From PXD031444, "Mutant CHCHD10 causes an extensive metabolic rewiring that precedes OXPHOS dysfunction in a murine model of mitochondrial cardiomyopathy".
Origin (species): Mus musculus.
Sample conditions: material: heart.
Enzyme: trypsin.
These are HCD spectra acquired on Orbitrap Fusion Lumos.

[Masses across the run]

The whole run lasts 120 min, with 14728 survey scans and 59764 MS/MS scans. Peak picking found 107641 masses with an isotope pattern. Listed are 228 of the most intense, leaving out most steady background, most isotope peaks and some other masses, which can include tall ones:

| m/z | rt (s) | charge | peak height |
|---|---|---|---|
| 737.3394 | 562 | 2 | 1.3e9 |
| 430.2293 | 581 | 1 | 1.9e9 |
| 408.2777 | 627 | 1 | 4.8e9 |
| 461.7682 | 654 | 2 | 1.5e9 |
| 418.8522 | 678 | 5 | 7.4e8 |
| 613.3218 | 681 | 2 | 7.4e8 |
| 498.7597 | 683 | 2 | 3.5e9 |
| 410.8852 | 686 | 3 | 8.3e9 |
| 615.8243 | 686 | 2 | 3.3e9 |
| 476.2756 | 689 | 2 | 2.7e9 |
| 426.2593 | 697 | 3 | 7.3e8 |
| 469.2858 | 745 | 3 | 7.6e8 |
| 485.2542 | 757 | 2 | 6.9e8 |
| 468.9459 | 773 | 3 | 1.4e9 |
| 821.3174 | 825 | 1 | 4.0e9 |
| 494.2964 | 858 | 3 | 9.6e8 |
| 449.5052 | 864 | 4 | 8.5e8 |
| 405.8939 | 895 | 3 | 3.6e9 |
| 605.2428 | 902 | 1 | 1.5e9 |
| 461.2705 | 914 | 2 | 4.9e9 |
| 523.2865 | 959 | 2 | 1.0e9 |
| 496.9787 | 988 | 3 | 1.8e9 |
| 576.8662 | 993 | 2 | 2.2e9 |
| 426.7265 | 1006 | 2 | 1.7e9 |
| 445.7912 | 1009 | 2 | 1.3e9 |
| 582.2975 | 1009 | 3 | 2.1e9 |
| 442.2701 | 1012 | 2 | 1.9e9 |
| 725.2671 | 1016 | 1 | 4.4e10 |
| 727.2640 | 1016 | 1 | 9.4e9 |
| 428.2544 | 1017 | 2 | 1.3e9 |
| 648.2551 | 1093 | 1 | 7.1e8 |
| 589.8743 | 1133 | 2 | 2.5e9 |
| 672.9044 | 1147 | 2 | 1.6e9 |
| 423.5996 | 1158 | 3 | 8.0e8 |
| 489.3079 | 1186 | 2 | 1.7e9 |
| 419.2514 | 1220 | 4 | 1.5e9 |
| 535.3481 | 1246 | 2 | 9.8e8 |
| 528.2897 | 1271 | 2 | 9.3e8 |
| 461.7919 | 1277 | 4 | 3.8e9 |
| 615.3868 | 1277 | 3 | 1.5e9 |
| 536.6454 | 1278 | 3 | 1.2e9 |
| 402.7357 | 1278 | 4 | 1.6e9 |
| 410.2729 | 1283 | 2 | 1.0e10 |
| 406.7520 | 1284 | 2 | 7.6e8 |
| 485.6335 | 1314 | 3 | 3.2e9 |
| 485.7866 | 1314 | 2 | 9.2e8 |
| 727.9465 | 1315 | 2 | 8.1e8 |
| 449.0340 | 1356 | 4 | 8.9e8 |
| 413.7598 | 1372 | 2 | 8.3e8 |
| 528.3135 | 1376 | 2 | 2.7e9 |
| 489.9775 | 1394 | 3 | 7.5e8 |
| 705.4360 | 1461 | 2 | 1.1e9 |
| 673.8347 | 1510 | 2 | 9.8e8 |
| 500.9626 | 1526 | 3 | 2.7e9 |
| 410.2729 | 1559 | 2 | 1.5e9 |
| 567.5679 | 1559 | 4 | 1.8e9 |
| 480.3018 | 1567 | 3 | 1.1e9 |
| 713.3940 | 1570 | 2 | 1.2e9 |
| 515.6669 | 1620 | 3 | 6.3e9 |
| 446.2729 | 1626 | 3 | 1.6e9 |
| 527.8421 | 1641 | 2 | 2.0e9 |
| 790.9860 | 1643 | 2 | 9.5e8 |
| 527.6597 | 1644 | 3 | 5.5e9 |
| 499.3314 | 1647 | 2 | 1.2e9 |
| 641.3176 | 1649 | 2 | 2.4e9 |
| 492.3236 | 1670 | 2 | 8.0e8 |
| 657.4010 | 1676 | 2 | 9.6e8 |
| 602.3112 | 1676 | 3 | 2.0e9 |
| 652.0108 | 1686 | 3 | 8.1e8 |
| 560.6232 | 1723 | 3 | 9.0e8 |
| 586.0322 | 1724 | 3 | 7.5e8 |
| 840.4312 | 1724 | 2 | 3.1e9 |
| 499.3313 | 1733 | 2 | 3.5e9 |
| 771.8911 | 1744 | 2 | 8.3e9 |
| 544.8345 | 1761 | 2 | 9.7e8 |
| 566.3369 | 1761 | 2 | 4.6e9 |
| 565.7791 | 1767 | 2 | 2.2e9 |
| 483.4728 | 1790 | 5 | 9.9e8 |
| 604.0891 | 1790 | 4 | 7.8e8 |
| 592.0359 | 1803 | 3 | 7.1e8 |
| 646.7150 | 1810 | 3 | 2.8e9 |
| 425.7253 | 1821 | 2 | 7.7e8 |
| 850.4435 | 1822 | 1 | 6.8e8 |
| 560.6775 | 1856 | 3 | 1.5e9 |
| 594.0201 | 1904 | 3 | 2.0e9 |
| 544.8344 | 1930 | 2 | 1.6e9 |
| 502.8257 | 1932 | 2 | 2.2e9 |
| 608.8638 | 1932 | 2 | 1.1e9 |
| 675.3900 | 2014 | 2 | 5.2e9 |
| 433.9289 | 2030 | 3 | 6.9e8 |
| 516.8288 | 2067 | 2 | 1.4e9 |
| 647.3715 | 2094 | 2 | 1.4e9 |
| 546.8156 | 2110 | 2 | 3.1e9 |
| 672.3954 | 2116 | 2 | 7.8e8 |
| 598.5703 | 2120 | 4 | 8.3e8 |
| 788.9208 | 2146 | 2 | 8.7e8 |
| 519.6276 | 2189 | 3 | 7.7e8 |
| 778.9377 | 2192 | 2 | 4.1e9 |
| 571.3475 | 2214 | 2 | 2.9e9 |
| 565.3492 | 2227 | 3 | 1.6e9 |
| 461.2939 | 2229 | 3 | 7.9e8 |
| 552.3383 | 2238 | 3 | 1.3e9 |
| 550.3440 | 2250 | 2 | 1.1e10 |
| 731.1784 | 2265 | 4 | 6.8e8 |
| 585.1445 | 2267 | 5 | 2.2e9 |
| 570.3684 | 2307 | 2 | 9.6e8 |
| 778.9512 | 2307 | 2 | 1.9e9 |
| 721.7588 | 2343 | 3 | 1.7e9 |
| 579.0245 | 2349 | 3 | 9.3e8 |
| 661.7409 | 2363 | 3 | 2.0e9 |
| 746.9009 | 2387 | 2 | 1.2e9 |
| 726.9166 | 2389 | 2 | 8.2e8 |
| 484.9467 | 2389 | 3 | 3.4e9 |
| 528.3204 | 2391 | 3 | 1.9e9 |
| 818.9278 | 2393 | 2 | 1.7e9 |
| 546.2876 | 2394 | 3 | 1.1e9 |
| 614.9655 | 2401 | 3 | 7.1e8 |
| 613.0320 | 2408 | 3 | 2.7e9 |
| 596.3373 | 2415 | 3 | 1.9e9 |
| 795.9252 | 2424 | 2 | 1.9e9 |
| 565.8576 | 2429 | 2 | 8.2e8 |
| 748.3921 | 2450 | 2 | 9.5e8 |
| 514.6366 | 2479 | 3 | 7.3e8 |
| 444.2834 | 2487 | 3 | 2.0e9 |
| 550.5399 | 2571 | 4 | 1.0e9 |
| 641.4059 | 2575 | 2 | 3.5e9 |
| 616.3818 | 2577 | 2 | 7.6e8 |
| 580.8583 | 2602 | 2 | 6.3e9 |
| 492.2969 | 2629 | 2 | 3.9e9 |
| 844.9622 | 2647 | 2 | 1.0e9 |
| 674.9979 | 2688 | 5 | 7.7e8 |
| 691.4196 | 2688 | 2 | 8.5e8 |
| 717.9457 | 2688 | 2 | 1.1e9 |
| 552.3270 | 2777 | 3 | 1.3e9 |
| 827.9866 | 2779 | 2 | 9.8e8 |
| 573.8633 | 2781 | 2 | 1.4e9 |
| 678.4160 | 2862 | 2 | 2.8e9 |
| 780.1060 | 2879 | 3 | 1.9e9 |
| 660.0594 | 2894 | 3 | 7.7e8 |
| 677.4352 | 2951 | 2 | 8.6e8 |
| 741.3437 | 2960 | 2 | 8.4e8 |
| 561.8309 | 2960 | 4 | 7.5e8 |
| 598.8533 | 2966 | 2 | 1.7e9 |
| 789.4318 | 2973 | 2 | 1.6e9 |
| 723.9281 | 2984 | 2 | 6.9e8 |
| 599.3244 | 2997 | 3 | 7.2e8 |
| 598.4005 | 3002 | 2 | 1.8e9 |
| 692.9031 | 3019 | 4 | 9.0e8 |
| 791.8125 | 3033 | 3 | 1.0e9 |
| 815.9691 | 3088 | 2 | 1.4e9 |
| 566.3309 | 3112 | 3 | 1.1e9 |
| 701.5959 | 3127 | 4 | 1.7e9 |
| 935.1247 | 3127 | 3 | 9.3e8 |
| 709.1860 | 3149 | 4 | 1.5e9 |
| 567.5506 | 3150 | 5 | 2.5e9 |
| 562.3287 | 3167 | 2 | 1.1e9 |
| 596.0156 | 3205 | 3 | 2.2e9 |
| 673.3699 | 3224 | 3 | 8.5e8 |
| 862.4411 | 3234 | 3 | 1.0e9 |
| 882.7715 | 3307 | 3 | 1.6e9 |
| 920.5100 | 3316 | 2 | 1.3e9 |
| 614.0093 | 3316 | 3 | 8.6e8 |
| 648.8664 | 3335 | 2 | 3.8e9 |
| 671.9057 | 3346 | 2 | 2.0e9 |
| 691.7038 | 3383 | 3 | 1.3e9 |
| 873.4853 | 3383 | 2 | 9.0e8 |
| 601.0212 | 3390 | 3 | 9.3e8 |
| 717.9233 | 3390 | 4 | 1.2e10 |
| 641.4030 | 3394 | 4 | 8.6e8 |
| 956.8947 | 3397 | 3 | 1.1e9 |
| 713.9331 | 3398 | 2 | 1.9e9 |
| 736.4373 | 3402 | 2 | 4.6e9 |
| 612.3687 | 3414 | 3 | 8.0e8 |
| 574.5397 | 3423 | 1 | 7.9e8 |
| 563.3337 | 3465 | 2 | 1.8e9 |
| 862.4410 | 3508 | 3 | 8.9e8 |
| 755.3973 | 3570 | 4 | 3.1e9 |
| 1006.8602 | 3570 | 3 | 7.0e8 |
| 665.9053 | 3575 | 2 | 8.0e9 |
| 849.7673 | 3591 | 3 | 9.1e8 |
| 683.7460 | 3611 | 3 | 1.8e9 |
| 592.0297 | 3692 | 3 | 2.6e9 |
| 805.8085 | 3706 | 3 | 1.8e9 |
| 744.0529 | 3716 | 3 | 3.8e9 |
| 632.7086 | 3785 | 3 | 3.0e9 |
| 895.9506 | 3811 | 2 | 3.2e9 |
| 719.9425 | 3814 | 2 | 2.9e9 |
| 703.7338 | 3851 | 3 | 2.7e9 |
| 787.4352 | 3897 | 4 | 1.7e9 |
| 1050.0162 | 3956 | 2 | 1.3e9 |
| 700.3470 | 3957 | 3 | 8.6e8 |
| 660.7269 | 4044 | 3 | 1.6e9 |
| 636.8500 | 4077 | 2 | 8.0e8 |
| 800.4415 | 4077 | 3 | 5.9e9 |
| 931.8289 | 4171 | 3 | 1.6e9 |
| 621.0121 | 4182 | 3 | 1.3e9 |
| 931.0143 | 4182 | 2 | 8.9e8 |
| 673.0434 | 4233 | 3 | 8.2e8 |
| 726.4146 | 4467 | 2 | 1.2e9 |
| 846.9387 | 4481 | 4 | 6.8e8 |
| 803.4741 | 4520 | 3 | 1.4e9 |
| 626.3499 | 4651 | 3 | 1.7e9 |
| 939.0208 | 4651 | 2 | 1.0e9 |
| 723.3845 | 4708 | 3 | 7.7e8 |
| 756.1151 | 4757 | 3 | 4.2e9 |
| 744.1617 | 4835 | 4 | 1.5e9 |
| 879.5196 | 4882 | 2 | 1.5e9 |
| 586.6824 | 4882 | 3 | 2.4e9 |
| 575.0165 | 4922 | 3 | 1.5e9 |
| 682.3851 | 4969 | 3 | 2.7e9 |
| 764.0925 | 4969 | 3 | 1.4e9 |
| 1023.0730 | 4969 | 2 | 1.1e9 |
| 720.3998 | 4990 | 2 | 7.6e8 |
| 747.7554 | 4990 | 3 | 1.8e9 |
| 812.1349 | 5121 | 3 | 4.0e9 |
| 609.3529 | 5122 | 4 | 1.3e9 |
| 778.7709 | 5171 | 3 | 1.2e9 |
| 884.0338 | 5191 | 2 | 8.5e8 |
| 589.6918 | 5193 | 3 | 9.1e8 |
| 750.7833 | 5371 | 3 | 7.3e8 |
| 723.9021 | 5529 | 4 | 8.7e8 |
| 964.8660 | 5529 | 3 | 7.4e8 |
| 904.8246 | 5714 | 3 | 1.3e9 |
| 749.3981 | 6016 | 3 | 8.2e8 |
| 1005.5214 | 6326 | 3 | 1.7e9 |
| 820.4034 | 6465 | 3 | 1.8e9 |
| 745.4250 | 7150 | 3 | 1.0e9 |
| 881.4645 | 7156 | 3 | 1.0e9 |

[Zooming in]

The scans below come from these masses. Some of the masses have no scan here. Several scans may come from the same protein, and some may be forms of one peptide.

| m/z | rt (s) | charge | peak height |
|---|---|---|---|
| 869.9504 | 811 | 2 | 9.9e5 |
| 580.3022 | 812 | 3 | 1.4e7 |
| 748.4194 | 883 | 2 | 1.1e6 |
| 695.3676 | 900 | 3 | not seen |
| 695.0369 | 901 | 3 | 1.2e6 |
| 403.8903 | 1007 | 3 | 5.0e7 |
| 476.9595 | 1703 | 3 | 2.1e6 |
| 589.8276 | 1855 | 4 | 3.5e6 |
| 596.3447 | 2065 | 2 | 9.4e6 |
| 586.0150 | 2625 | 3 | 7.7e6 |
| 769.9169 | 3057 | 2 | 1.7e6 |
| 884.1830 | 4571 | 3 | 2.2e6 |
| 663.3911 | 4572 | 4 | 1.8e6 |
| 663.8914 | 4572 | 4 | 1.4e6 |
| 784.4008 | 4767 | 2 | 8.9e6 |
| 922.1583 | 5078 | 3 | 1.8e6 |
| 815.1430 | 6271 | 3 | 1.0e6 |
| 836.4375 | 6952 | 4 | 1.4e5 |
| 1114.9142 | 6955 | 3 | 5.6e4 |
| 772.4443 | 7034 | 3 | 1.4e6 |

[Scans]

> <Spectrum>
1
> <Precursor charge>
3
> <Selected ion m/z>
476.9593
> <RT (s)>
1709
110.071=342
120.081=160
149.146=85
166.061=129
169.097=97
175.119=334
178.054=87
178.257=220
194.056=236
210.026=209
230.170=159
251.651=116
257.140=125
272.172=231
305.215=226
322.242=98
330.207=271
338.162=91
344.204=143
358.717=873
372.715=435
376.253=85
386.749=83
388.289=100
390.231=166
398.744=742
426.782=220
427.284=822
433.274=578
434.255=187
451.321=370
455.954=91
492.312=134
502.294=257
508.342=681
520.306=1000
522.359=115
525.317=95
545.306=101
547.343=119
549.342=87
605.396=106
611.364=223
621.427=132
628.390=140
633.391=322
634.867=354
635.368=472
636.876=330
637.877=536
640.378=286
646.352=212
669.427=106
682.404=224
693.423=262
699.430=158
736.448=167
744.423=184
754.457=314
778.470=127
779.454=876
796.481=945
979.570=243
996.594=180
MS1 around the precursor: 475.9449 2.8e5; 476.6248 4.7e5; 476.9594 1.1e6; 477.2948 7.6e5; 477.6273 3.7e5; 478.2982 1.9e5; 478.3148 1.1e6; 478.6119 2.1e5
Peak annotations: [(175.119, "y1"), (272.172, "y2"), (628.390, "y5"), (699.430, "y6"), (796.481, "y7"), (398.744, "y7^2"), (996.594, "y9"), (433.274, "b1"), (520.306, "b2"), (633.391, "b3"), (611.364, "y5-NH3"), (682.404, "y6-NH3"), (778.470, "y7-H2O"), (779.454, "y7-NH3"), (390.231, "y7-NH3^2"), (979.570, "y9-NH3"), (502.294, "b2-H2O"), (492.312, "a2"), (605.396, "a3"), (525.317, "internal PASIR"), (305.215, "cleaved tag")]
Top candidate: [+304.2071]-QSLPASIRPR, very strong
Source protein: MAP7 domain-containing protein 1 (Map7d1, A2AJI0)

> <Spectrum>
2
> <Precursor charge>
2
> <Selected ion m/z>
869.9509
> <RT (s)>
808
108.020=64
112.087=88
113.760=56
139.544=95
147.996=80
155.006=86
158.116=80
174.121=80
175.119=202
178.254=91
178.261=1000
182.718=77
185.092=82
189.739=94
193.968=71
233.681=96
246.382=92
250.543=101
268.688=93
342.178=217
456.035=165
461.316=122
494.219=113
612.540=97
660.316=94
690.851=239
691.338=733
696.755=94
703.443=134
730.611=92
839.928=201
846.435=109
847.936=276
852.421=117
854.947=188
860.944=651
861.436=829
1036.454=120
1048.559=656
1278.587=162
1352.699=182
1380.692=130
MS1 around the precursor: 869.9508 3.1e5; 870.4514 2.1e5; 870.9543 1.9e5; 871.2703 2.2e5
Peak annotations: [(175.119, "y1"), (691.338, "y7"), (1036.454, "y10"), (1278.587, "y12"), (461.316, "b1"), (703.443, "b3"), (1048.559, "b6"), (1380.692, "b10"), (690.851, "b10^2"), (342.178, "y3-NH3"), (1352.699, "a10"), (860.944, "p-H2O^2"), (861.436, "p-NH3^2"), (185.092, "internal SP"), (112.087, "imm. R-NH3")]
Top candidate: [+304.2071]-RLETEDTSGSPSR, strong
Source protein: Lamin-B2 (Lmnb2, P21619)

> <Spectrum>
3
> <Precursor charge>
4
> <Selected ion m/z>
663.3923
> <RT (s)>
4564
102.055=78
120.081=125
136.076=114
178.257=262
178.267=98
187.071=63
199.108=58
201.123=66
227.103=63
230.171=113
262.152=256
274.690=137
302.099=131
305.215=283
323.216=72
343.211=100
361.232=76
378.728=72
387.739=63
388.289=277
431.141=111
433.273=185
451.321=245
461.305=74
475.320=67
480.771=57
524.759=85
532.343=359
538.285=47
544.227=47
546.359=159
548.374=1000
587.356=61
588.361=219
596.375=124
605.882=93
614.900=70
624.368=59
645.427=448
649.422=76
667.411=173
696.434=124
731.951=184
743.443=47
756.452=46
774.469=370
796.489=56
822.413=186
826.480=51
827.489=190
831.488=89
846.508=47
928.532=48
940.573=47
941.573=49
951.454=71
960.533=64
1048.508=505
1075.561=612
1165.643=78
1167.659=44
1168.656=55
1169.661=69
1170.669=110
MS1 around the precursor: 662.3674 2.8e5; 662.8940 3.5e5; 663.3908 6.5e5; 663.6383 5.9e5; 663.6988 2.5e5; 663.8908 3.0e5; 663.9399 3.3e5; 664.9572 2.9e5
Peak annotations: [(451.321, "y1"), (548.374, "y2"), (274.690, "y2^2"), (649.422, "y3"), (796.489, "y4"), (614.900, "y5^2"), (696.434, "y6^2"), (731.951, "y7^2"), (433.273, "b1"), (532.343, "b2"), (645.427, "b3"), (774.469, "b4"), (831.488, "b5"), (960.533, "b6"), (1075.561, "b7"), (756.452, "b4-H2O"), (187.071, "internal EG"), (199.108, "internal TP"), (302.099, "internal GED"), (431.141, "internal EGED"), (596.375, "internal YK[+304.2071]"), (667.411, "internal AYK[+304.2071]"), (743.443, "internal YK[+304.2071]F"), (102.055, "imm. E"), (120.081, "imm. F"), (136.076, "imm. Y"), (305.215, "cleaved tag")]
Top candidate: [+304.2071]-QVLEGEDIAYK[+304.2071]FTPK[+304.2071], strong
Source protein: Lamin-B2 (Lmnb2, P21619)

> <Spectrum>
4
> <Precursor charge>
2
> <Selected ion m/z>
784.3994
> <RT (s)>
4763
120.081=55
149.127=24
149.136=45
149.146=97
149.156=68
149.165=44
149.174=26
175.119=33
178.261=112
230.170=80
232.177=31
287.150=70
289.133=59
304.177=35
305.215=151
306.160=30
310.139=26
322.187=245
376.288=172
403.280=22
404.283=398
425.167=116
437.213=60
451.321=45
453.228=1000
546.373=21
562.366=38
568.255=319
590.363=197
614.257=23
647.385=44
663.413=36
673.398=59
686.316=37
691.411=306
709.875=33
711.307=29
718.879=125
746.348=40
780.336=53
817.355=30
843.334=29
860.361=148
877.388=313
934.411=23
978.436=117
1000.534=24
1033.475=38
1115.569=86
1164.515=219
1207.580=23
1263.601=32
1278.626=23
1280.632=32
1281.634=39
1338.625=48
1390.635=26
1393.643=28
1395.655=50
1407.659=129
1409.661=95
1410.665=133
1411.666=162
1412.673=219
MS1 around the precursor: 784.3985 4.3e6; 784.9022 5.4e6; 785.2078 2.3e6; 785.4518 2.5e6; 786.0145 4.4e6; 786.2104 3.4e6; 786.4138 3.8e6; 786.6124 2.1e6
Peak annotations: [(306.160, "y2"), (453.228, "y3"), (568.255, "y4"), (780.336, "y6"), (877.388, "y7"), (978.436, "y8"), (1164.515, "y9"), (404.283, "b1"), (590.363, "b2"), (691.411, "b3"), (1115.569, "b7"), (709.875, "b9^2"), (289.133, "y2-NH3"), (860.361, "y7-NH3"), (673.398, "b3-H2O"), (376.288, "a1"), (562.366, "a2"), (663.413, "a3"), (304.177, "internal FR"), (310.139, "internal PPD"), (425.167, "internal PPDD"), (120.081, "imm. F"), (305.215, "cleaved tag")]
Top candidate: [+304.2071]-VWTPPDDFRM, very strong
Source protein: Large ribosomal subunit protein uL13m (Mrpl13, Q9D1P0)

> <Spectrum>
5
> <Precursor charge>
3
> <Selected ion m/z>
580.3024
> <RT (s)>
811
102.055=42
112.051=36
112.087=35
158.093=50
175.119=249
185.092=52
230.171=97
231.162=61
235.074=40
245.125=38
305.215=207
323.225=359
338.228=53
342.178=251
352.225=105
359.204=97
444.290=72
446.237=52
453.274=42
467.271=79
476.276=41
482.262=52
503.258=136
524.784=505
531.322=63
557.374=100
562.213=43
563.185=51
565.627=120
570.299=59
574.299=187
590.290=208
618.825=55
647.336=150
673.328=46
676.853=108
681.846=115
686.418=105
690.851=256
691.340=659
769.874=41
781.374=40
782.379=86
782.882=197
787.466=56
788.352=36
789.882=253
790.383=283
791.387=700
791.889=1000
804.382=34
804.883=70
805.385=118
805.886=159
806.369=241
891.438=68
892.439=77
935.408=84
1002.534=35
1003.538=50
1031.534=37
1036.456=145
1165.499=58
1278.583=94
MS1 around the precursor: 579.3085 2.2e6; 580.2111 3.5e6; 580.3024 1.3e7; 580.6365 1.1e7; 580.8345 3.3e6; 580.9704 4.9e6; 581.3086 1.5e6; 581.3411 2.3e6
The same neutral mass as scan 2, in a different charge state and at about the same time. Shared peaks include scan 2's b10^2, y1, y7, y10 and y12.
Peak annotations: [(175.119, "y1"), (359.204, "y3"), (446.237, "y4"), (503.258, "y5"), (590.290, "y6"), (691.340, "y7"), (806.369, "y8"), (935.408, "y9"), (1036.456, "y10"), (1165.499, "y11"), (1278.583, "y12"), (231.162, "b1^2"), (352.225, "b3^2"), (467.271, "b5^2"), (524.784, "b6^2"), (618.825, "b8^2"), (647.336, "b9^2"), (690.851, "b10^2"), (158.093, "y1-NH3"), (245.125, "y2-NH3"), (342.178, "y3-NH3"), (673.328, "y7-H2O"), (788.352, "y8-H2O"), (557.374, "b2-NH3"), (686.418, "b3-NH3"), (787.466, "b4-NH3"), (1031.534, "b6-NH3"), (681.846, "b10-H2O^2"), (574.299, "p-H2O^3"), (185.092, "internal SP"), (102.055, "imm. E"), (112.087, "imm. R-NH3"), (305.215, "cleaved tag")]
Top candidate: [+304.2071]-RLETEDTSGSPSR, very strong
Source protein: Lamin-B2 (Lmnb2, P21619)

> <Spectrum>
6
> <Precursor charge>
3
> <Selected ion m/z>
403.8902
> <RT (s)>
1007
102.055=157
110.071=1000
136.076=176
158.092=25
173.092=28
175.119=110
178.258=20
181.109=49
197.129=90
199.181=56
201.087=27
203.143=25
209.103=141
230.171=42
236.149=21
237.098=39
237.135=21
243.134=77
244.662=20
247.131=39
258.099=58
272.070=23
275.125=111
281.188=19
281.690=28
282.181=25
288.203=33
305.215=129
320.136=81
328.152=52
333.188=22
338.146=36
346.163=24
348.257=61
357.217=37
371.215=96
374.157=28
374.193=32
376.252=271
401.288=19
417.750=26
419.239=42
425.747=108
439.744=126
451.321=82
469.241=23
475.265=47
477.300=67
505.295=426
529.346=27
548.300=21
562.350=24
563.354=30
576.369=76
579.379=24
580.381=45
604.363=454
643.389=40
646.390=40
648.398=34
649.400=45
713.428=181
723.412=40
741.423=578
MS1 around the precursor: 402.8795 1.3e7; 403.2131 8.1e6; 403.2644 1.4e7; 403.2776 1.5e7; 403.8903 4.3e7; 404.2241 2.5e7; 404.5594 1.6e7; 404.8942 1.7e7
Peak annotations: [(469.241, "y4"), (376.252, "b1"), (505.295, "b2"), (604.363, "b3"), (741.423, "b4"), (371.215, "b4^2"), (439.744, "b5^2"), (475.265, "b6^2"), (243.134, "y2-H2O"), (723.412, "b4-H2O"), (348.257, "a1"), (477.300, "a2"), (576.369, "a3"), (713.428, "a4"), (173.092, "internal AE-CO"), (181.109, "internal HA-CO"), (201.087, "internal AE"), (209.103, "internal HA"), (237.135, "internal VH"), (247.131, "internal HH-CO"), (275.125, "internal HH"), (320.136, "internal HAE-H2O"), (338.146, "internal HAE"), (346.163, "internal HHA"), (374.193, "internal VHH"), (102.055, "imm. E"), (110.071, "imm. H"), (305.215, "cleaved tag")]
Top candidate: [+304.2071]-AEVHHAEL, very strong
Source protein: Stromal cell-derived factor 2 (Sdf2, Q9DCT5)

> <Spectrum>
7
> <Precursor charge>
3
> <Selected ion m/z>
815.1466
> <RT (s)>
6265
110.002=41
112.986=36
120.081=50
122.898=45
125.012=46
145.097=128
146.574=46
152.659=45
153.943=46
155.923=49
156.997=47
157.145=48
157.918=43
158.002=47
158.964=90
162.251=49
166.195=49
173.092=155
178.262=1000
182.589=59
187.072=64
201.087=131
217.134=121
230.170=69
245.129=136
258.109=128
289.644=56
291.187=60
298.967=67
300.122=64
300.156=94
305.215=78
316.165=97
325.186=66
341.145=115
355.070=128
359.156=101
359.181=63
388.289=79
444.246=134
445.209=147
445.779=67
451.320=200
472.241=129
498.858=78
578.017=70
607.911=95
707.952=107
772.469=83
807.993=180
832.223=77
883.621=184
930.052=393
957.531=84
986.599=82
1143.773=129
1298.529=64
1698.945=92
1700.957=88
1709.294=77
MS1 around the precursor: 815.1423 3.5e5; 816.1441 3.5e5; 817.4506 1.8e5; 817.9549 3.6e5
Peak annotations: [(451.320, "y1"), (883.621, "y2"), (498.858, "y3^2"), (1143.773, "y4"), (607.911, "y5^2"), (707.952, "y7^2"), (772.469, "y8^2"), (807.993, "y9^2"), (930.052, "y11^2"), (986.599, "y12^2"), (173.092, "b2"), (359.156, "b4"), (472.241, "b5"), (341.145, "b4-H2O"), (145.097, "a2"), (444.246, "a5"), (258.109, "internal AEG"), (300.156, "internal EGL"), (316.165, "internal PFA"), (445.209, "internal PFAE"), (120.081, "imm. F"), (305.215, "cleaved tag")]
Top candidate: TAEGLLPFAEAEAFLK[+304.2071]K[+304.2071], very strong
Source protein: MAP7 domain-containing protein 1 (Map7d1, A2AJI0)

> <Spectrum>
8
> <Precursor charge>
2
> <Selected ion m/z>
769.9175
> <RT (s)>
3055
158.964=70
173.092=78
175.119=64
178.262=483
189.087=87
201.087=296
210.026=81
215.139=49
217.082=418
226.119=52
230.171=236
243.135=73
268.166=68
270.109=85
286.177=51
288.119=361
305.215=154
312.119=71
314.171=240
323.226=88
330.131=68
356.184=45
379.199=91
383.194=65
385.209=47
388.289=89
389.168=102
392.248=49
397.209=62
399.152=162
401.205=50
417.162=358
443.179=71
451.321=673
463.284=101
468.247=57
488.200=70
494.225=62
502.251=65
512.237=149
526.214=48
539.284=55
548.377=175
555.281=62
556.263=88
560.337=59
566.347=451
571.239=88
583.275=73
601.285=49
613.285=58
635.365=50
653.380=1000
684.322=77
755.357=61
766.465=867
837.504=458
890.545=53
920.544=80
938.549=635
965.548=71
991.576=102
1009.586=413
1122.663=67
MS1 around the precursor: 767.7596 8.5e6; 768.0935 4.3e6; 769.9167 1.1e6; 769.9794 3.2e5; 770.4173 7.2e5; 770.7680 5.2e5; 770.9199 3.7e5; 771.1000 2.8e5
Peak annotations: [(451.321, "y1"), (566.347, "y2"), (653.380, "y3"), (766.465, "y4"), (837.504, "y5"), (938.549, "y6"), (1009.586, "y7"), (1122.663, "y8"), (217.082, "b2"), (288.119, "b3"), (417.162, "b4"), (601.285, "b6"), (635.365, "y3-H2O"), (920.544, "y6-H2O"), (991.576, "y7-H2O"), (270.109, "b3-H2O"), (399.152, "b4-H2O"), (512.237, "b5-H2O"), (583.275, "b6-H2O"), (684.322, "b7-H2O"), (755.357, "b8-H2O"), (189.087, "a2"), (389.168, "a4"), (173.092, "internal AT"), (201.087, "internal EA"), (215.139, "internal EL-CO"), (243.135, "internal EL"), (268.166, "internal LAT-H2O"), (286.177, "internal LAT"), (312.119, "internal EAE-H2O"), (314.171, "internal AEL"), (330.131, "internal EAE"), (385.209, "internal AELA"), (305.215, "cleaved tag")]
Top candidate: SEAELATALSDK[+304.2071], very strong
Source protein: Lamin-B2 (Lmnb2, P21619)

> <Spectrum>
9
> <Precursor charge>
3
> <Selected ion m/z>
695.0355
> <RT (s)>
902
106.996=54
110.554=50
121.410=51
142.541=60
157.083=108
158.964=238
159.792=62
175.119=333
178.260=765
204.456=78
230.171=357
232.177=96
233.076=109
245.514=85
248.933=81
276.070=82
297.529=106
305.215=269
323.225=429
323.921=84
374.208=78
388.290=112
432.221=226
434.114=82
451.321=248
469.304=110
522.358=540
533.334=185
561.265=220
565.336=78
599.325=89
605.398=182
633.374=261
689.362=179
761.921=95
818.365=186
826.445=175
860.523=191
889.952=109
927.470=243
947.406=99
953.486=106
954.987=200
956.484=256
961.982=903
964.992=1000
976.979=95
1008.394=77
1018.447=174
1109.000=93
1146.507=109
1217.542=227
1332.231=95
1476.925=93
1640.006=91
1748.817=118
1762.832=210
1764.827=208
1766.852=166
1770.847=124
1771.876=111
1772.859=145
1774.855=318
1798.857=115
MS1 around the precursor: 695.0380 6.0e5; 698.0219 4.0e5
Peak annotations: [(175.119, "y1"), (432.221, "y3"), (561.265, "y4"), (818.365, "y6"), (947.406, "y7"), (1018.447, "y8"), (1146.507, "y9"), (1217.542, "y10"), (469.304, "b3^2"), (533.334, "b4^2"), (633.374, "b6^2"), (761.921, "b8^2"), (826.445, "b9^2"), (954.987, "b11^2"), (689.362, "p-NH3^3"), (305.215, "cleaved tag")]
Top candidate: [+304.2071]-EK[+304.2071]AQAEQEEQER, very strong
Source protein: MAP7 domain-containing protein 1 (Map7d1, A2AJI0)

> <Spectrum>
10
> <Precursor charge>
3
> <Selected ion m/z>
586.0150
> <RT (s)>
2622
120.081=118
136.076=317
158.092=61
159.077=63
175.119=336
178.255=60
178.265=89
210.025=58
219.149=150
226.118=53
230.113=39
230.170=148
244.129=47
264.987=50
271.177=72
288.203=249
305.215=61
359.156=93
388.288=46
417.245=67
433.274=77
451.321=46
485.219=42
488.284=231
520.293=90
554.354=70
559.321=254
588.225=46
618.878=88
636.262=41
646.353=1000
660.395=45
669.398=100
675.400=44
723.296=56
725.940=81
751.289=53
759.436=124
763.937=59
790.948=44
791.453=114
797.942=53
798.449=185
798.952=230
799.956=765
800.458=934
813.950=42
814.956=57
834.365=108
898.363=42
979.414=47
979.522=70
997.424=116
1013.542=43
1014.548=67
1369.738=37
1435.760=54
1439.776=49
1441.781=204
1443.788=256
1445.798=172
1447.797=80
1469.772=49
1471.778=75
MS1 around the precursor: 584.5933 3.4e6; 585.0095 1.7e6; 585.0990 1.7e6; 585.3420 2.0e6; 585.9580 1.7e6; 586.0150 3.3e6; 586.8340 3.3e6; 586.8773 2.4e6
Peak annotations: [(175.119, "y1"), (520.293, "y4"), (433.274, "b1"), (675.400, "b3"), (554.354, "b4^2"), (618.878, "b5^2"), (669.398, "b6^2"), (725.940, "b7^2"), (791.453, "b8^2"), (158.092, "y1-NH3"), (660.395, "b6-H2O^2"), (305.215, "cleaved tag")]
Top candidate: [+304.2071]-QLEK[+304.2071]ETLMR, strong
Source protein: Lamin-B2 (Lmnb2, P21619)

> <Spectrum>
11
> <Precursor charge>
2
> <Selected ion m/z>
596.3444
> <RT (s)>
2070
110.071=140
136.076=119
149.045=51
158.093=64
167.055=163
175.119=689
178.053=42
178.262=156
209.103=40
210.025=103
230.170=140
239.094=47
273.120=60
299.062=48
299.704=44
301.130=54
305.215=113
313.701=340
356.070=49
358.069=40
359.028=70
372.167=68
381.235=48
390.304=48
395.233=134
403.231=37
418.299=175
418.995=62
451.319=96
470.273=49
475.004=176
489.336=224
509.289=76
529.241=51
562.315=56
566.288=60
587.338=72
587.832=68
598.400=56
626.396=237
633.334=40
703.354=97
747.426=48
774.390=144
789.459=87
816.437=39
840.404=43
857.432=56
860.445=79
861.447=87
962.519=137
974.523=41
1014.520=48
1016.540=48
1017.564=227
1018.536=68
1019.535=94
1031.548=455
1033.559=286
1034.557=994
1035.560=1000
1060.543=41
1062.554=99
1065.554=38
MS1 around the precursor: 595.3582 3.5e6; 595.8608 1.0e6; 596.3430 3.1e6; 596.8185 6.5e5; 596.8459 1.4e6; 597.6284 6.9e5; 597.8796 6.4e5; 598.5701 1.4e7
Peak annotations: [(175.119, "y1"), (403.231, "y3"), (703.354, "y5"), (774.390, "y6"), (418.299, "b1"), (489.336, "b2"), (626.396, "b3"), (789.459, "b4"), (395.233, "b4^2"), (1017.564, "b6"), (509.289, "b6^2"), (158.093, "y1-NH3"), (273.120, "y2-NH3"), (390.304, "a1"), (598.400, "a3"), (587.338, "p-H2O^2"), (587.832, "p-NH3^2"), (372.167, "internal AHY"), (529.241, "internal HYID"), (110.071, "imm. H"), (136.076, "imm. Y"), (305.215, "cleaved tag")]
Top candidate: [+304.2071]-LAHYIDR, strong
Source protein: Lamin-B2 (Lmnb2, P21619) (or a close relative)

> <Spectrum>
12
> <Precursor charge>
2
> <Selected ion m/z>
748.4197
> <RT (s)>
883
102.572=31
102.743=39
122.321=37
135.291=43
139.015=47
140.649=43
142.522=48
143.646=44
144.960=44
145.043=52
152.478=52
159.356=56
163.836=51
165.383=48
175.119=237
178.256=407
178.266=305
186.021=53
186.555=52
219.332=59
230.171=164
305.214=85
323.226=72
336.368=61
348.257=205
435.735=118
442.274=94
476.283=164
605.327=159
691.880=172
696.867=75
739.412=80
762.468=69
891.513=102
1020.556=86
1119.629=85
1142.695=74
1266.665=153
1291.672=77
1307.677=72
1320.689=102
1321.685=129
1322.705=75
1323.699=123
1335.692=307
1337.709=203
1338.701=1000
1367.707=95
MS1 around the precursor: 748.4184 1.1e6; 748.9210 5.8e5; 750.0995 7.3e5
Peak annotations: [(175.119, "y1"), (476.283, "y4"), (605.327, "y5"), (691.880, "y9^2"), (762.468, "b4"), (891.513, "b5"), (1020.556, "b6"), (1119.629, "b7"), (739.412, "p-H2O^2"), (305.214, "cleaved tag")]
Top candidate: ISEK[+304.2071]EEVTTR, very strong
Source protein: Lamin-B2 (Lmnb2, P21619)

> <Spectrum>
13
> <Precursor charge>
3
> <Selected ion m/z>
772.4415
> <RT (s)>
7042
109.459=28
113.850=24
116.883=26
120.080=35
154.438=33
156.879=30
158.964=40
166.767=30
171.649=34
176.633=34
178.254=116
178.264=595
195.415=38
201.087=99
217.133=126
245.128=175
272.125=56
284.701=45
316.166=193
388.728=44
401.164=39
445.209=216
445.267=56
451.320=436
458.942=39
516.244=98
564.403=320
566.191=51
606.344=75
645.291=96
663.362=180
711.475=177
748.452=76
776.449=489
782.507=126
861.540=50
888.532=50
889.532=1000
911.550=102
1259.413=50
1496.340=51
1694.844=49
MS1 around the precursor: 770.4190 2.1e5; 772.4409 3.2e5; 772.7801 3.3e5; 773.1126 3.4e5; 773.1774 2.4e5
Peak annotations: [(451.320, "y1"), (564.403, "y2"), (711.475, "y3"), (782.507, "y4"), (911.550, "y5"), (606.344, "b3"), (663.362, "b4"), (776.449, "b5"), (889.532, "b6"), (748.452, "a5"), (861.540, "a6"), (201.087, "internal AE"), (217.133, "internal PF-CO"), (245.128, "internal PF"), (272.125, "internal AEA"), (316.166, "internal PFA"), (401.164, "internal AEAE"), (445.209, "internal PFAE"), (516.244, "internal PFAEA"), (645.291, "internal PFAEAE"), (120.080, "imm. F")]
Top candidate: [+304.2071]-TAEGLLPFAEAEAFLK[+304.2071], very strong
Source protein: MAP7 domain-containing protein 1 (Map7d1, A2AJI0)

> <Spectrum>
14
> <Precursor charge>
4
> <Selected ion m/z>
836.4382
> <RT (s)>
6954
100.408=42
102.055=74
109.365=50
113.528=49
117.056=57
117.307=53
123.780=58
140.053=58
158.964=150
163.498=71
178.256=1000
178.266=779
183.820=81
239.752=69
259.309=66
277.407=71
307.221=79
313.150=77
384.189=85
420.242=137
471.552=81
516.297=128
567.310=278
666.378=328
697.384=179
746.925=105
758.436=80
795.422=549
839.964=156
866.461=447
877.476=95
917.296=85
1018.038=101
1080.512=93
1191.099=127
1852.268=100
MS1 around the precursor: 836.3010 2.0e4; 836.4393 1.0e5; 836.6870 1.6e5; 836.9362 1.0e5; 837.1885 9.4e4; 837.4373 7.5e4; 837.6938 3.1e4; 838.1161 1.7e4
Peak annotations: [(516.297, "y4"), (420.242, "b1"), (567.310, "b2"), (666.378, "b3"), (795.422, "b4"), (866.461, "b5"), (313.150, "internal PSQ"), (384.189, "internal APSQ"), (877.476, "internal WEK[+304.2071]E"), (102.055, "imm. E")]
Top candidate: [+304.2071]-DFVEAPSQMLENWVWEK[+304.2071]EPLMR, strong
Source protein: Thimet oligopeptidase (Thop1, Q8C1A5)

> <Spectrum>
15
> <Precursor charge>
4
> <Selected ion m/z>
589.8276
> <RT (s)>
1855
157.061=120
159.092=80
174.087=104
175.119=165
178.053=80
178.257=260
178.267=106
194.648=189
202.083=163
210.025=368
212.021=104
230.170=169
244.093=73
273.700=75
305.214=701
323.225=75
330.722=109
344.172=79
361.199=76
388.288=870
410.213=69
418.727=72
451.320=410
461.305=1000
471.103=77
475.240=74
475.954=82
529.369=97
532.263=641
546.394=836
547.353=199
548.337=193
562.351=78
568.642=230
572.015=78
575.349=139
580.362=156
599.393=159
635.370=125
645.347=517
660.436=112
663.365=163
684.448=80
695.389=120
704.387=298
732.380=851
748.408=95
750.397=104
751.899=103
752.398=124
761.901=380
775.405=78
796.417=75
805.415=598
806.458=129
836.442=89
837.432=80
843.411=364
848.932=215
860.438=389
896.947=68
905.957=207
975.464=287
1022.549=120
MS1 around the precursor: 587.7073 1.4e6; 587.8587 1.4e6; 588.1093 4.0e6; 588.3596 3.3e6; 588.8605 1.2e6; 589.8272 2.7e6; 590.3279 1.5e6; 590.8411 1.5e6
Peak annotations: [(175.119, "y1"), (361.199, "y2"), (475.240, "y3"), (532.263, "y4"), (645.347, "y5"), (732.380, "y6"), (860.438, "y7"), (975.464, "y8"), (704.387, "y9^2"), (761.901, "y10^2"), (805.415, "y11^2"), (848.932, "y12^2"), (905.957, "y13^2"), (748.408, "y14^3"), (546.394, "b2"), (273.700, "b2^2"), (660.436, "b3"), (330.722, "b3^2"), (344.172, "y2-NH3"), (843.411, "y7-NH3"), (796.417, "y11-H2O^2"), (896.947, "y13-H2O^2"), (529.369, "b2-NH3"), (174.087, "internal NS-CO"), (202.083, "internal NS"), (244.093, "internal DQ"), (547.353, "internal K[+304.2071]N"), (548.337, "internal DK[+304.2071]"), (635.370, "internal SDK[+304.2071]"), (663.365, "internal DK[+304.2071]D"), (750.397, "internal SDK[+304.2071]D"), (159.092, "imm. W"), (305.214, "cleaved tag")]
Top candidate: LK[+304.2071]NSSDK[+304.2071]DQSLGNWR, very strong
Source protein: Lamin-B2 (Lmnb2, P21619)

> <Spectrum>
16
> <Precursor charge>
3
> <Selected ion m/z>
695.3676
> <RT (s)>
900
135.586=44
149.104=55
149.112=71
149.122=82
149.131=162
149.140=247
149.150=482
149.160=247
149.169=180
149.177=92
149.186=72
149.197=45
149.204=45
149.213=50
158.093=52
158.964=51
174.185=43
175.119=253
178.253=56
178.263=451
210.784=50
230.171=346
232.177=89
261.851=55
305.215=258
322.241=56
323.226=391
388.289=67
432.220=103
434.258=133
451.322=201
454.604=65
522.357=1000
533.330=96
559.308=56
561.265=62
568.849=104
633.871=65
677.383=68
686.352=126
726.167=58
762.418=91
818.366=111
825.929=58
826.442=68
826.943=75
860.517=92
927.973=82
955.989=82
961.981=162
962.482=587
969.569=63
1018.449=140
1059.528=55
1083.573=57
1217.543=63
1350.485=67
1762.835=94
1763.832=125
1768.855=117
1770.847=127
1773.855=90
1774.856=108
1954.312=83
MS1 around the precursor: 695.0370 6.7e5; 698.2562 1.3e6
Peak annotations: [(175.119, "y1"), (432.220, "y3"), (561.265, "y4"), (818.366, "y6"), (1018.449, "y8"), (1217.543, "y10"), (434.258, "b1"), (533.330, "b4^2"), (568.849, "b5^2"), (826.442, "b9^2"), (158.093, "y1-NH3"), (305.215, "cleaved tag"), (826.943, "b9^2+i")]
Top candidate: [+304.2071]-EK[+304.2071]AQAEQEEQER at M+1, weak
Source protein: MAP7 domain-containing protein 1 (Map7d1, A2AJI0), if the peptide is right

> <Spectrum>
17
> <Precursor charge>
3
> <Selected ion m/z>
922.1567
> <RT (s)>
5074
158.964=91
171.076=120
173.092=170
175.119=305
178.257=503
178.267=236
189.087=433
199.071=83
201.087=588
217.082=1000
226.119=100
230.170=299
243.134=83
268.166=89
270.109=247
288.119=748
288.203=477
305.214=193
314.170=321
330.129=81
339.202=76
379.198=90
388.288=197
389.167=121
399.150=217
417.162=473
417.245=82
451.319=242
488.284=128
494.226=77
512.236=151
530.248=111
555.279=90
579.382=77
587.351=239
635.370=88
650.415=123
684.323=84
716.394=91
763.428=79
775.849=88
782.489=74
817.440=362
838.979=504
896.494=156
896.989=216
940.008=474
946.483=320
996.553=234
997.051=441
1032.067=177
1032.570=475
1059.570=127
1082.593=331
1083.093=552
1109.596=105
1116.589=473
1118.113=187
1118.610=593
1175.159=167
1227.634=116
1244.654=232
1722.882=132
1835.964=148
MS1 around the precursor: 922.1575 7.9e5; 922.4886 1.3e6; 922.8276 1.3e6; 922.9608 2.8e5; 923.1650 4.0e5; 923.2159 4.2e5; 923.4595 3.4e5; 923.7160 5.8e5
Against scan 8, this peptide measures about 1225.63 Da heavier. Recurring here: that scan's b2, b3 and b4.
Peak annotations: [(175.119, "y1"), (288.203, "y2"), (417.245, "y3"), (488.284, "y4"), (587.351, "y5"), (716.394, "y6"), (817.440, "y7"), (946.483, "y8"), (1059.570, "y9"), (1116.589, "y10"), (1244.654, "y11"), (838.979, "y12^2"), (896.494, "y13^2"), (940.008, "y14^2"), (996.553, "y15^2"), (1032.067, "y16^2"), (1082.593, "y17^2"), (1118.113, "y18^2"), (217.082, "b2"), (288.119, "b3"), (417.162, "b4"), (530.248, "b5"), (1109.596, "y18-NH3^2"), (199.071, "b2-H2O"), (270.109, "b3-H2O"), (399.150, "b4-H2O"), (512.236, "b5-H2O"), (684.323, "b7-H2O"), (189.087, "a2"), (389.167, "a4"), (173.092, "internal AT"), (201.087, "internal EA"), (243.134, "internal EL"), (314.170, "internal AEL"), (330.129, "internal EAE"), (635.370, "internal SDK[+304.2071]"), (763.428, "internal SDK[+304.2071]Q"), (305.214, "cleaved tag"), (896.989, "y13^2+i"), (997.051, "y15^2+i"), (1083.093, "y17^2+i")]
Top candidate: SEAELATALSDK[+304.2071]QGLETEVAELR, very strong
Source protein: Lamin-B2 (Lmnb2, P21619)

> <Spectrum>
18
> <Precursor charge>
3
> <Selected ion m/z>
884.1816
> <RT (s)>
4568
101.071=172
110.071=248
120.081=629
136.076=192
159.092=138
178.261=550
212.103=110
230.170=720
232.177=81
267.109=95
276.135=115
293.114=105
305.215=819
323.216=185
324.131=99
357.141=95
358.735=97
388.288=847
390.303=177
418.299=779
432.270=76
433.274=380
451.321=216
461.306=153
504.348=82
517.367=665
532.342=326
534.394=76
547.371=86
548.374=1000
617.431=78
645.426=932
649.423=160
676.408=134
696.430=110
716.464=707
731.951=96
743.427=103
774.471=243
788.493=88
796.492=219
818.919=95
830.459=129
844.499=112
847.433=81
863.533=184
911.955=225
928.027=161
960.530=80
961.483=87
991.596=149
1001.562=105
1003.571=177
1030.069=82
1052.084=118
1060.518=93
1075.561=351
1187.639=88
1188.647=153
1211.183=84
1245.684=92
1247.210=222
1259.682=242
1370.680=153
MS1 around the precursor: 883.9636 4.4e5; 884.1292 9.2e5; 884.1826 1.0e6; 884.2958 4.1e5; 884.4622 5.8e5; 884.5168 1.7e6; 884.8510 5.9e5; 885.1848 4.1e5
The same neutral mass as scan 3, in a different charge state and at about the same time. Shared peaks include that scan's b6, b7, y1, y2, y3, y4, y6^2 and y7^2.
Peak annotations: [(451.321, "y1"), (548.374, "y2"), (649.423, "y3"), (796.492, "y4"), (696.430, "y6^2"), (731.951, "y7^2"), (788.493, "y8^2"), (433.274, "b1"), (532.342, "b2"), (645.426, "b3"), (774.471, "b4"), (960.530, "b6"), (1075.561, "b7"), (1188.647, "b8"), (1259.682, "b9"), (928.027, "b11^2"), (1001.562, "b12^2"), (1052.084, "b13^2"), (504.348, "a2"), (617.431, "a3"), (101.071, "imm. Q"), (120.081, "imm. F"), (136.076, "imm. Y"), (305.215, "cleaved tag")]
Top candidate: [+304.2071]-QVLEGEDIAYK[+304.2071]FTPK[+304.2071], very strong
Source protein: Lamin-B2 (Lmnb2, P21619)

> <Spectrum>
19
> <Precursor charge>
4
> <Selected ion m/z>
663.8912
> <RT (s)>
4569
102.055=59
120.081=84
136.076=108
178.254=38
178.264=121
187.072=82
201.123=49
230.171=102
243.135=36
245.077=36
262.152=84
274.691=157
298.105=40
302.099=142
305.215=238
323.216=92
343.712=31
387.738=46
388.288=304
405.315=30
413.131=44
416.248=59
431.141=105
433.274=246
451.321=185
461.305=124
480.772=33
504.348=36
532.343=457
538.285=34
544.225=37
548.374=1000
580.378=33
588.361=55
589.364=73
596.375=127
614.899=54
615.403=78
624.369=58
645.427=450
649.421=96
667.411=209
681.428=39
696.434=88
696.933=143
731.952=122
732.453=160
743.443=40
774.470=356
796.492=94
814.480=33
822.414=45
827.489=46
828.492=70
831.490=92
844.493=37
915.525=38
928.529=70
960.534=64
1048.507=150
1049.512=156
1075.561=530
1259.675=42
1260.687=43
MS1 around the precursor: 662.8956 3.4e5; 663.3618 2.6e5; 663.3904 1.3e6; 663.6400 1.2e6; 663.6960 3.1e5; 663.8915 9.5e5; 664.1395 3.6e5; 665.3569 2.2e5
Peak annotations: [(451.321, "y1"), (548.374, "y2"), (274.691, "y2^2"), (649.421, "y3"), (796.492, "y4"), (614.899, "y5^2"), (696.434, "y6^2"), (731.952, "y7^2"), (433.274, "b1"), (532.343, "b2"), (645.427, "b3"), (774.470, "b4"), (831.490, "b5"), (960.534, "b6"), (1075.561, "b7"), (1259.675, "b9"), (504.348, "a2"), (187.072, "internal EG"), (243.135, "internal LE"), (245.077, "internal ED"), (302.099, "internal GED"), (431.141, "internal EGED"), (580.378, "internal K[+304.2071]F"), (596.375, "internal YK[+304.2071]"), (667.411, "internal AYK[+304.2071]"), (681.428, "internal K[+304.2071]FT"), (743.443, "internal YK[+304.2071]F"), (814.480, "internal AYK[+304.2071]F"), (844.493, "internal YK[+304.2071]FT"), (102.055, "imm. E"), (120.081, "imm. F"), (136.076, "imm. Y"), (305.215, "cleaved tag"), (615.403, "y5^2+i"), (696.933, "y6^2+i"), (732.453, "y7^2+i"), (1260.687, "b9+i")]
Top candidate: [+304.2071]-QVLEGEDIAYK[+304.2071]FTPK[+304.2071] at M+2, very strong
Source protein: Lamin-B2 (Lmnb2, P21619)

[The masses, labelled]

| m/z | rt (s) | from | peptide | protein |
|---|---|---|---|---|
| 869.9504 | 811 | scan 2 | [+304.2071]-RLETEDTSGSPSR | Lmnb2 |
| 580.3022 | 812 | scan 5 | [+304.2071]-RLETEDTSGSPSR | Lmnb2 |
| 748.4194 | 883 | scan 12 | ISEK[+304.2071]EEVTTR | Lmnb2 |
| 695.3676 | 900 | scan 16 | [+304.2071]-EK[+304.2071]AQAEQEEQER at M+1 (uncertain) | Map7d1, if the peptide is right |
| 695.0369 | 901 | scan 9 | [+304.2071]-EK[+304.2071]AQAEQEEQER | Map7d1 |
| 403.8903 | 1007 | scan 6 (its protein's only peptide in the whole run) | [+304.2071]-AEVHHAEL | Sdf2 (rests on one peptide) |
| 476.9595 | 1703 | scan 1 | [+304.2071]-QSLPASIRPR | Map7d1 |
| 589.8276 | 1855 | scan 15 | LK[+304.2071]NSSDK[+304.2071]DQSLGNWR | Lmnb2 |
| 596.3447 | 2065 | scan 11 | [+304.2071]-LAHYIDR | Lmnb2 (or a close relative) |
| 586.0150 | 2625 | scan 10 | [+304.2071]-QLEK[+304.2071]ETLMR | Lmnb2 |
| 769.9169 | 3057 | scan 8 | SEAELATALSDK[+304.2071] | Lmnb2 |
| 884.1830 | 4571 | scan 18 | [+304.2071]-QVLEGEDIAYK[+304.2071]FTPK[+304.2071] | Lmnb2 |
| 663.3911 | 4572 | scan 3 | [+304.2071]-QVLEGEDIAYK[+304.2071]FTPK[+304.2071] | Lmnb2 |
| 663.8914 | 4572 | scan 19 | [+304.2071]-QVLEGEDIAYK[+304.2071]FTPK[+304.2071] at M+2 | Lmnb2 |
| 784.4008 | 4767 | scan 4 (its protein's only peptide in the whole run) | [+304.2071]-VWTPPDDFRM | Mrpl13 (rests on one peptide) |
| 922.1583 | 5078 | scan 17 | SEAELATALSDK[+304.2071]QGLETEVAELR | Lmnb2 |
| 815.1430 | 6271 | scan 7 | TAEGLLPFAEAEAFLK[+304.2071]K[+304.2071] | Map7d1 |
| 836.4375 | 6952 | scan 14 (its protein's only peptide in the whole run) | [+304.2071]-DFVEAPSQMLENWVWEK[+304.2071]EPLMR | Thop1 (rests on one peptide) |
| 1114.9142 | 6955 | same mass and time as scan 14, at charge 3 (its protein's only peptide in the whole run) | [+304.2071]-DFVEAPSQMLENWVWEK[+304.2071]EPLMR | Thop1 (rests on one peptide) |
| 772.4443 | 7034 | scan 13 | [+304.2071]-TAEGLLPFAEAEAFLK[+304.2071] | Map7d1 |

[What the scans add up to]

- Scans 1, 7, 9 and 13: 4 peptides of MAP7 domain-containing protein 1 (Map7d1, A2AJI0). These scans cover residues 443-452, 666-677 and 818-834 of its 846 residues. Scan 16 may belong here too.
- Scans 2, 3, 5, 8, 10, 11, 12, 15, 17, 18 and 19: 8 peptides of Lamin-B2 (Lmnb2, P21619). These scans cover residues 35-41, 56-65, 137-159, 175-183, 418-430, 464-478 and 482-496 of its 596 residues. 1 of the peptides could also come from a close relative.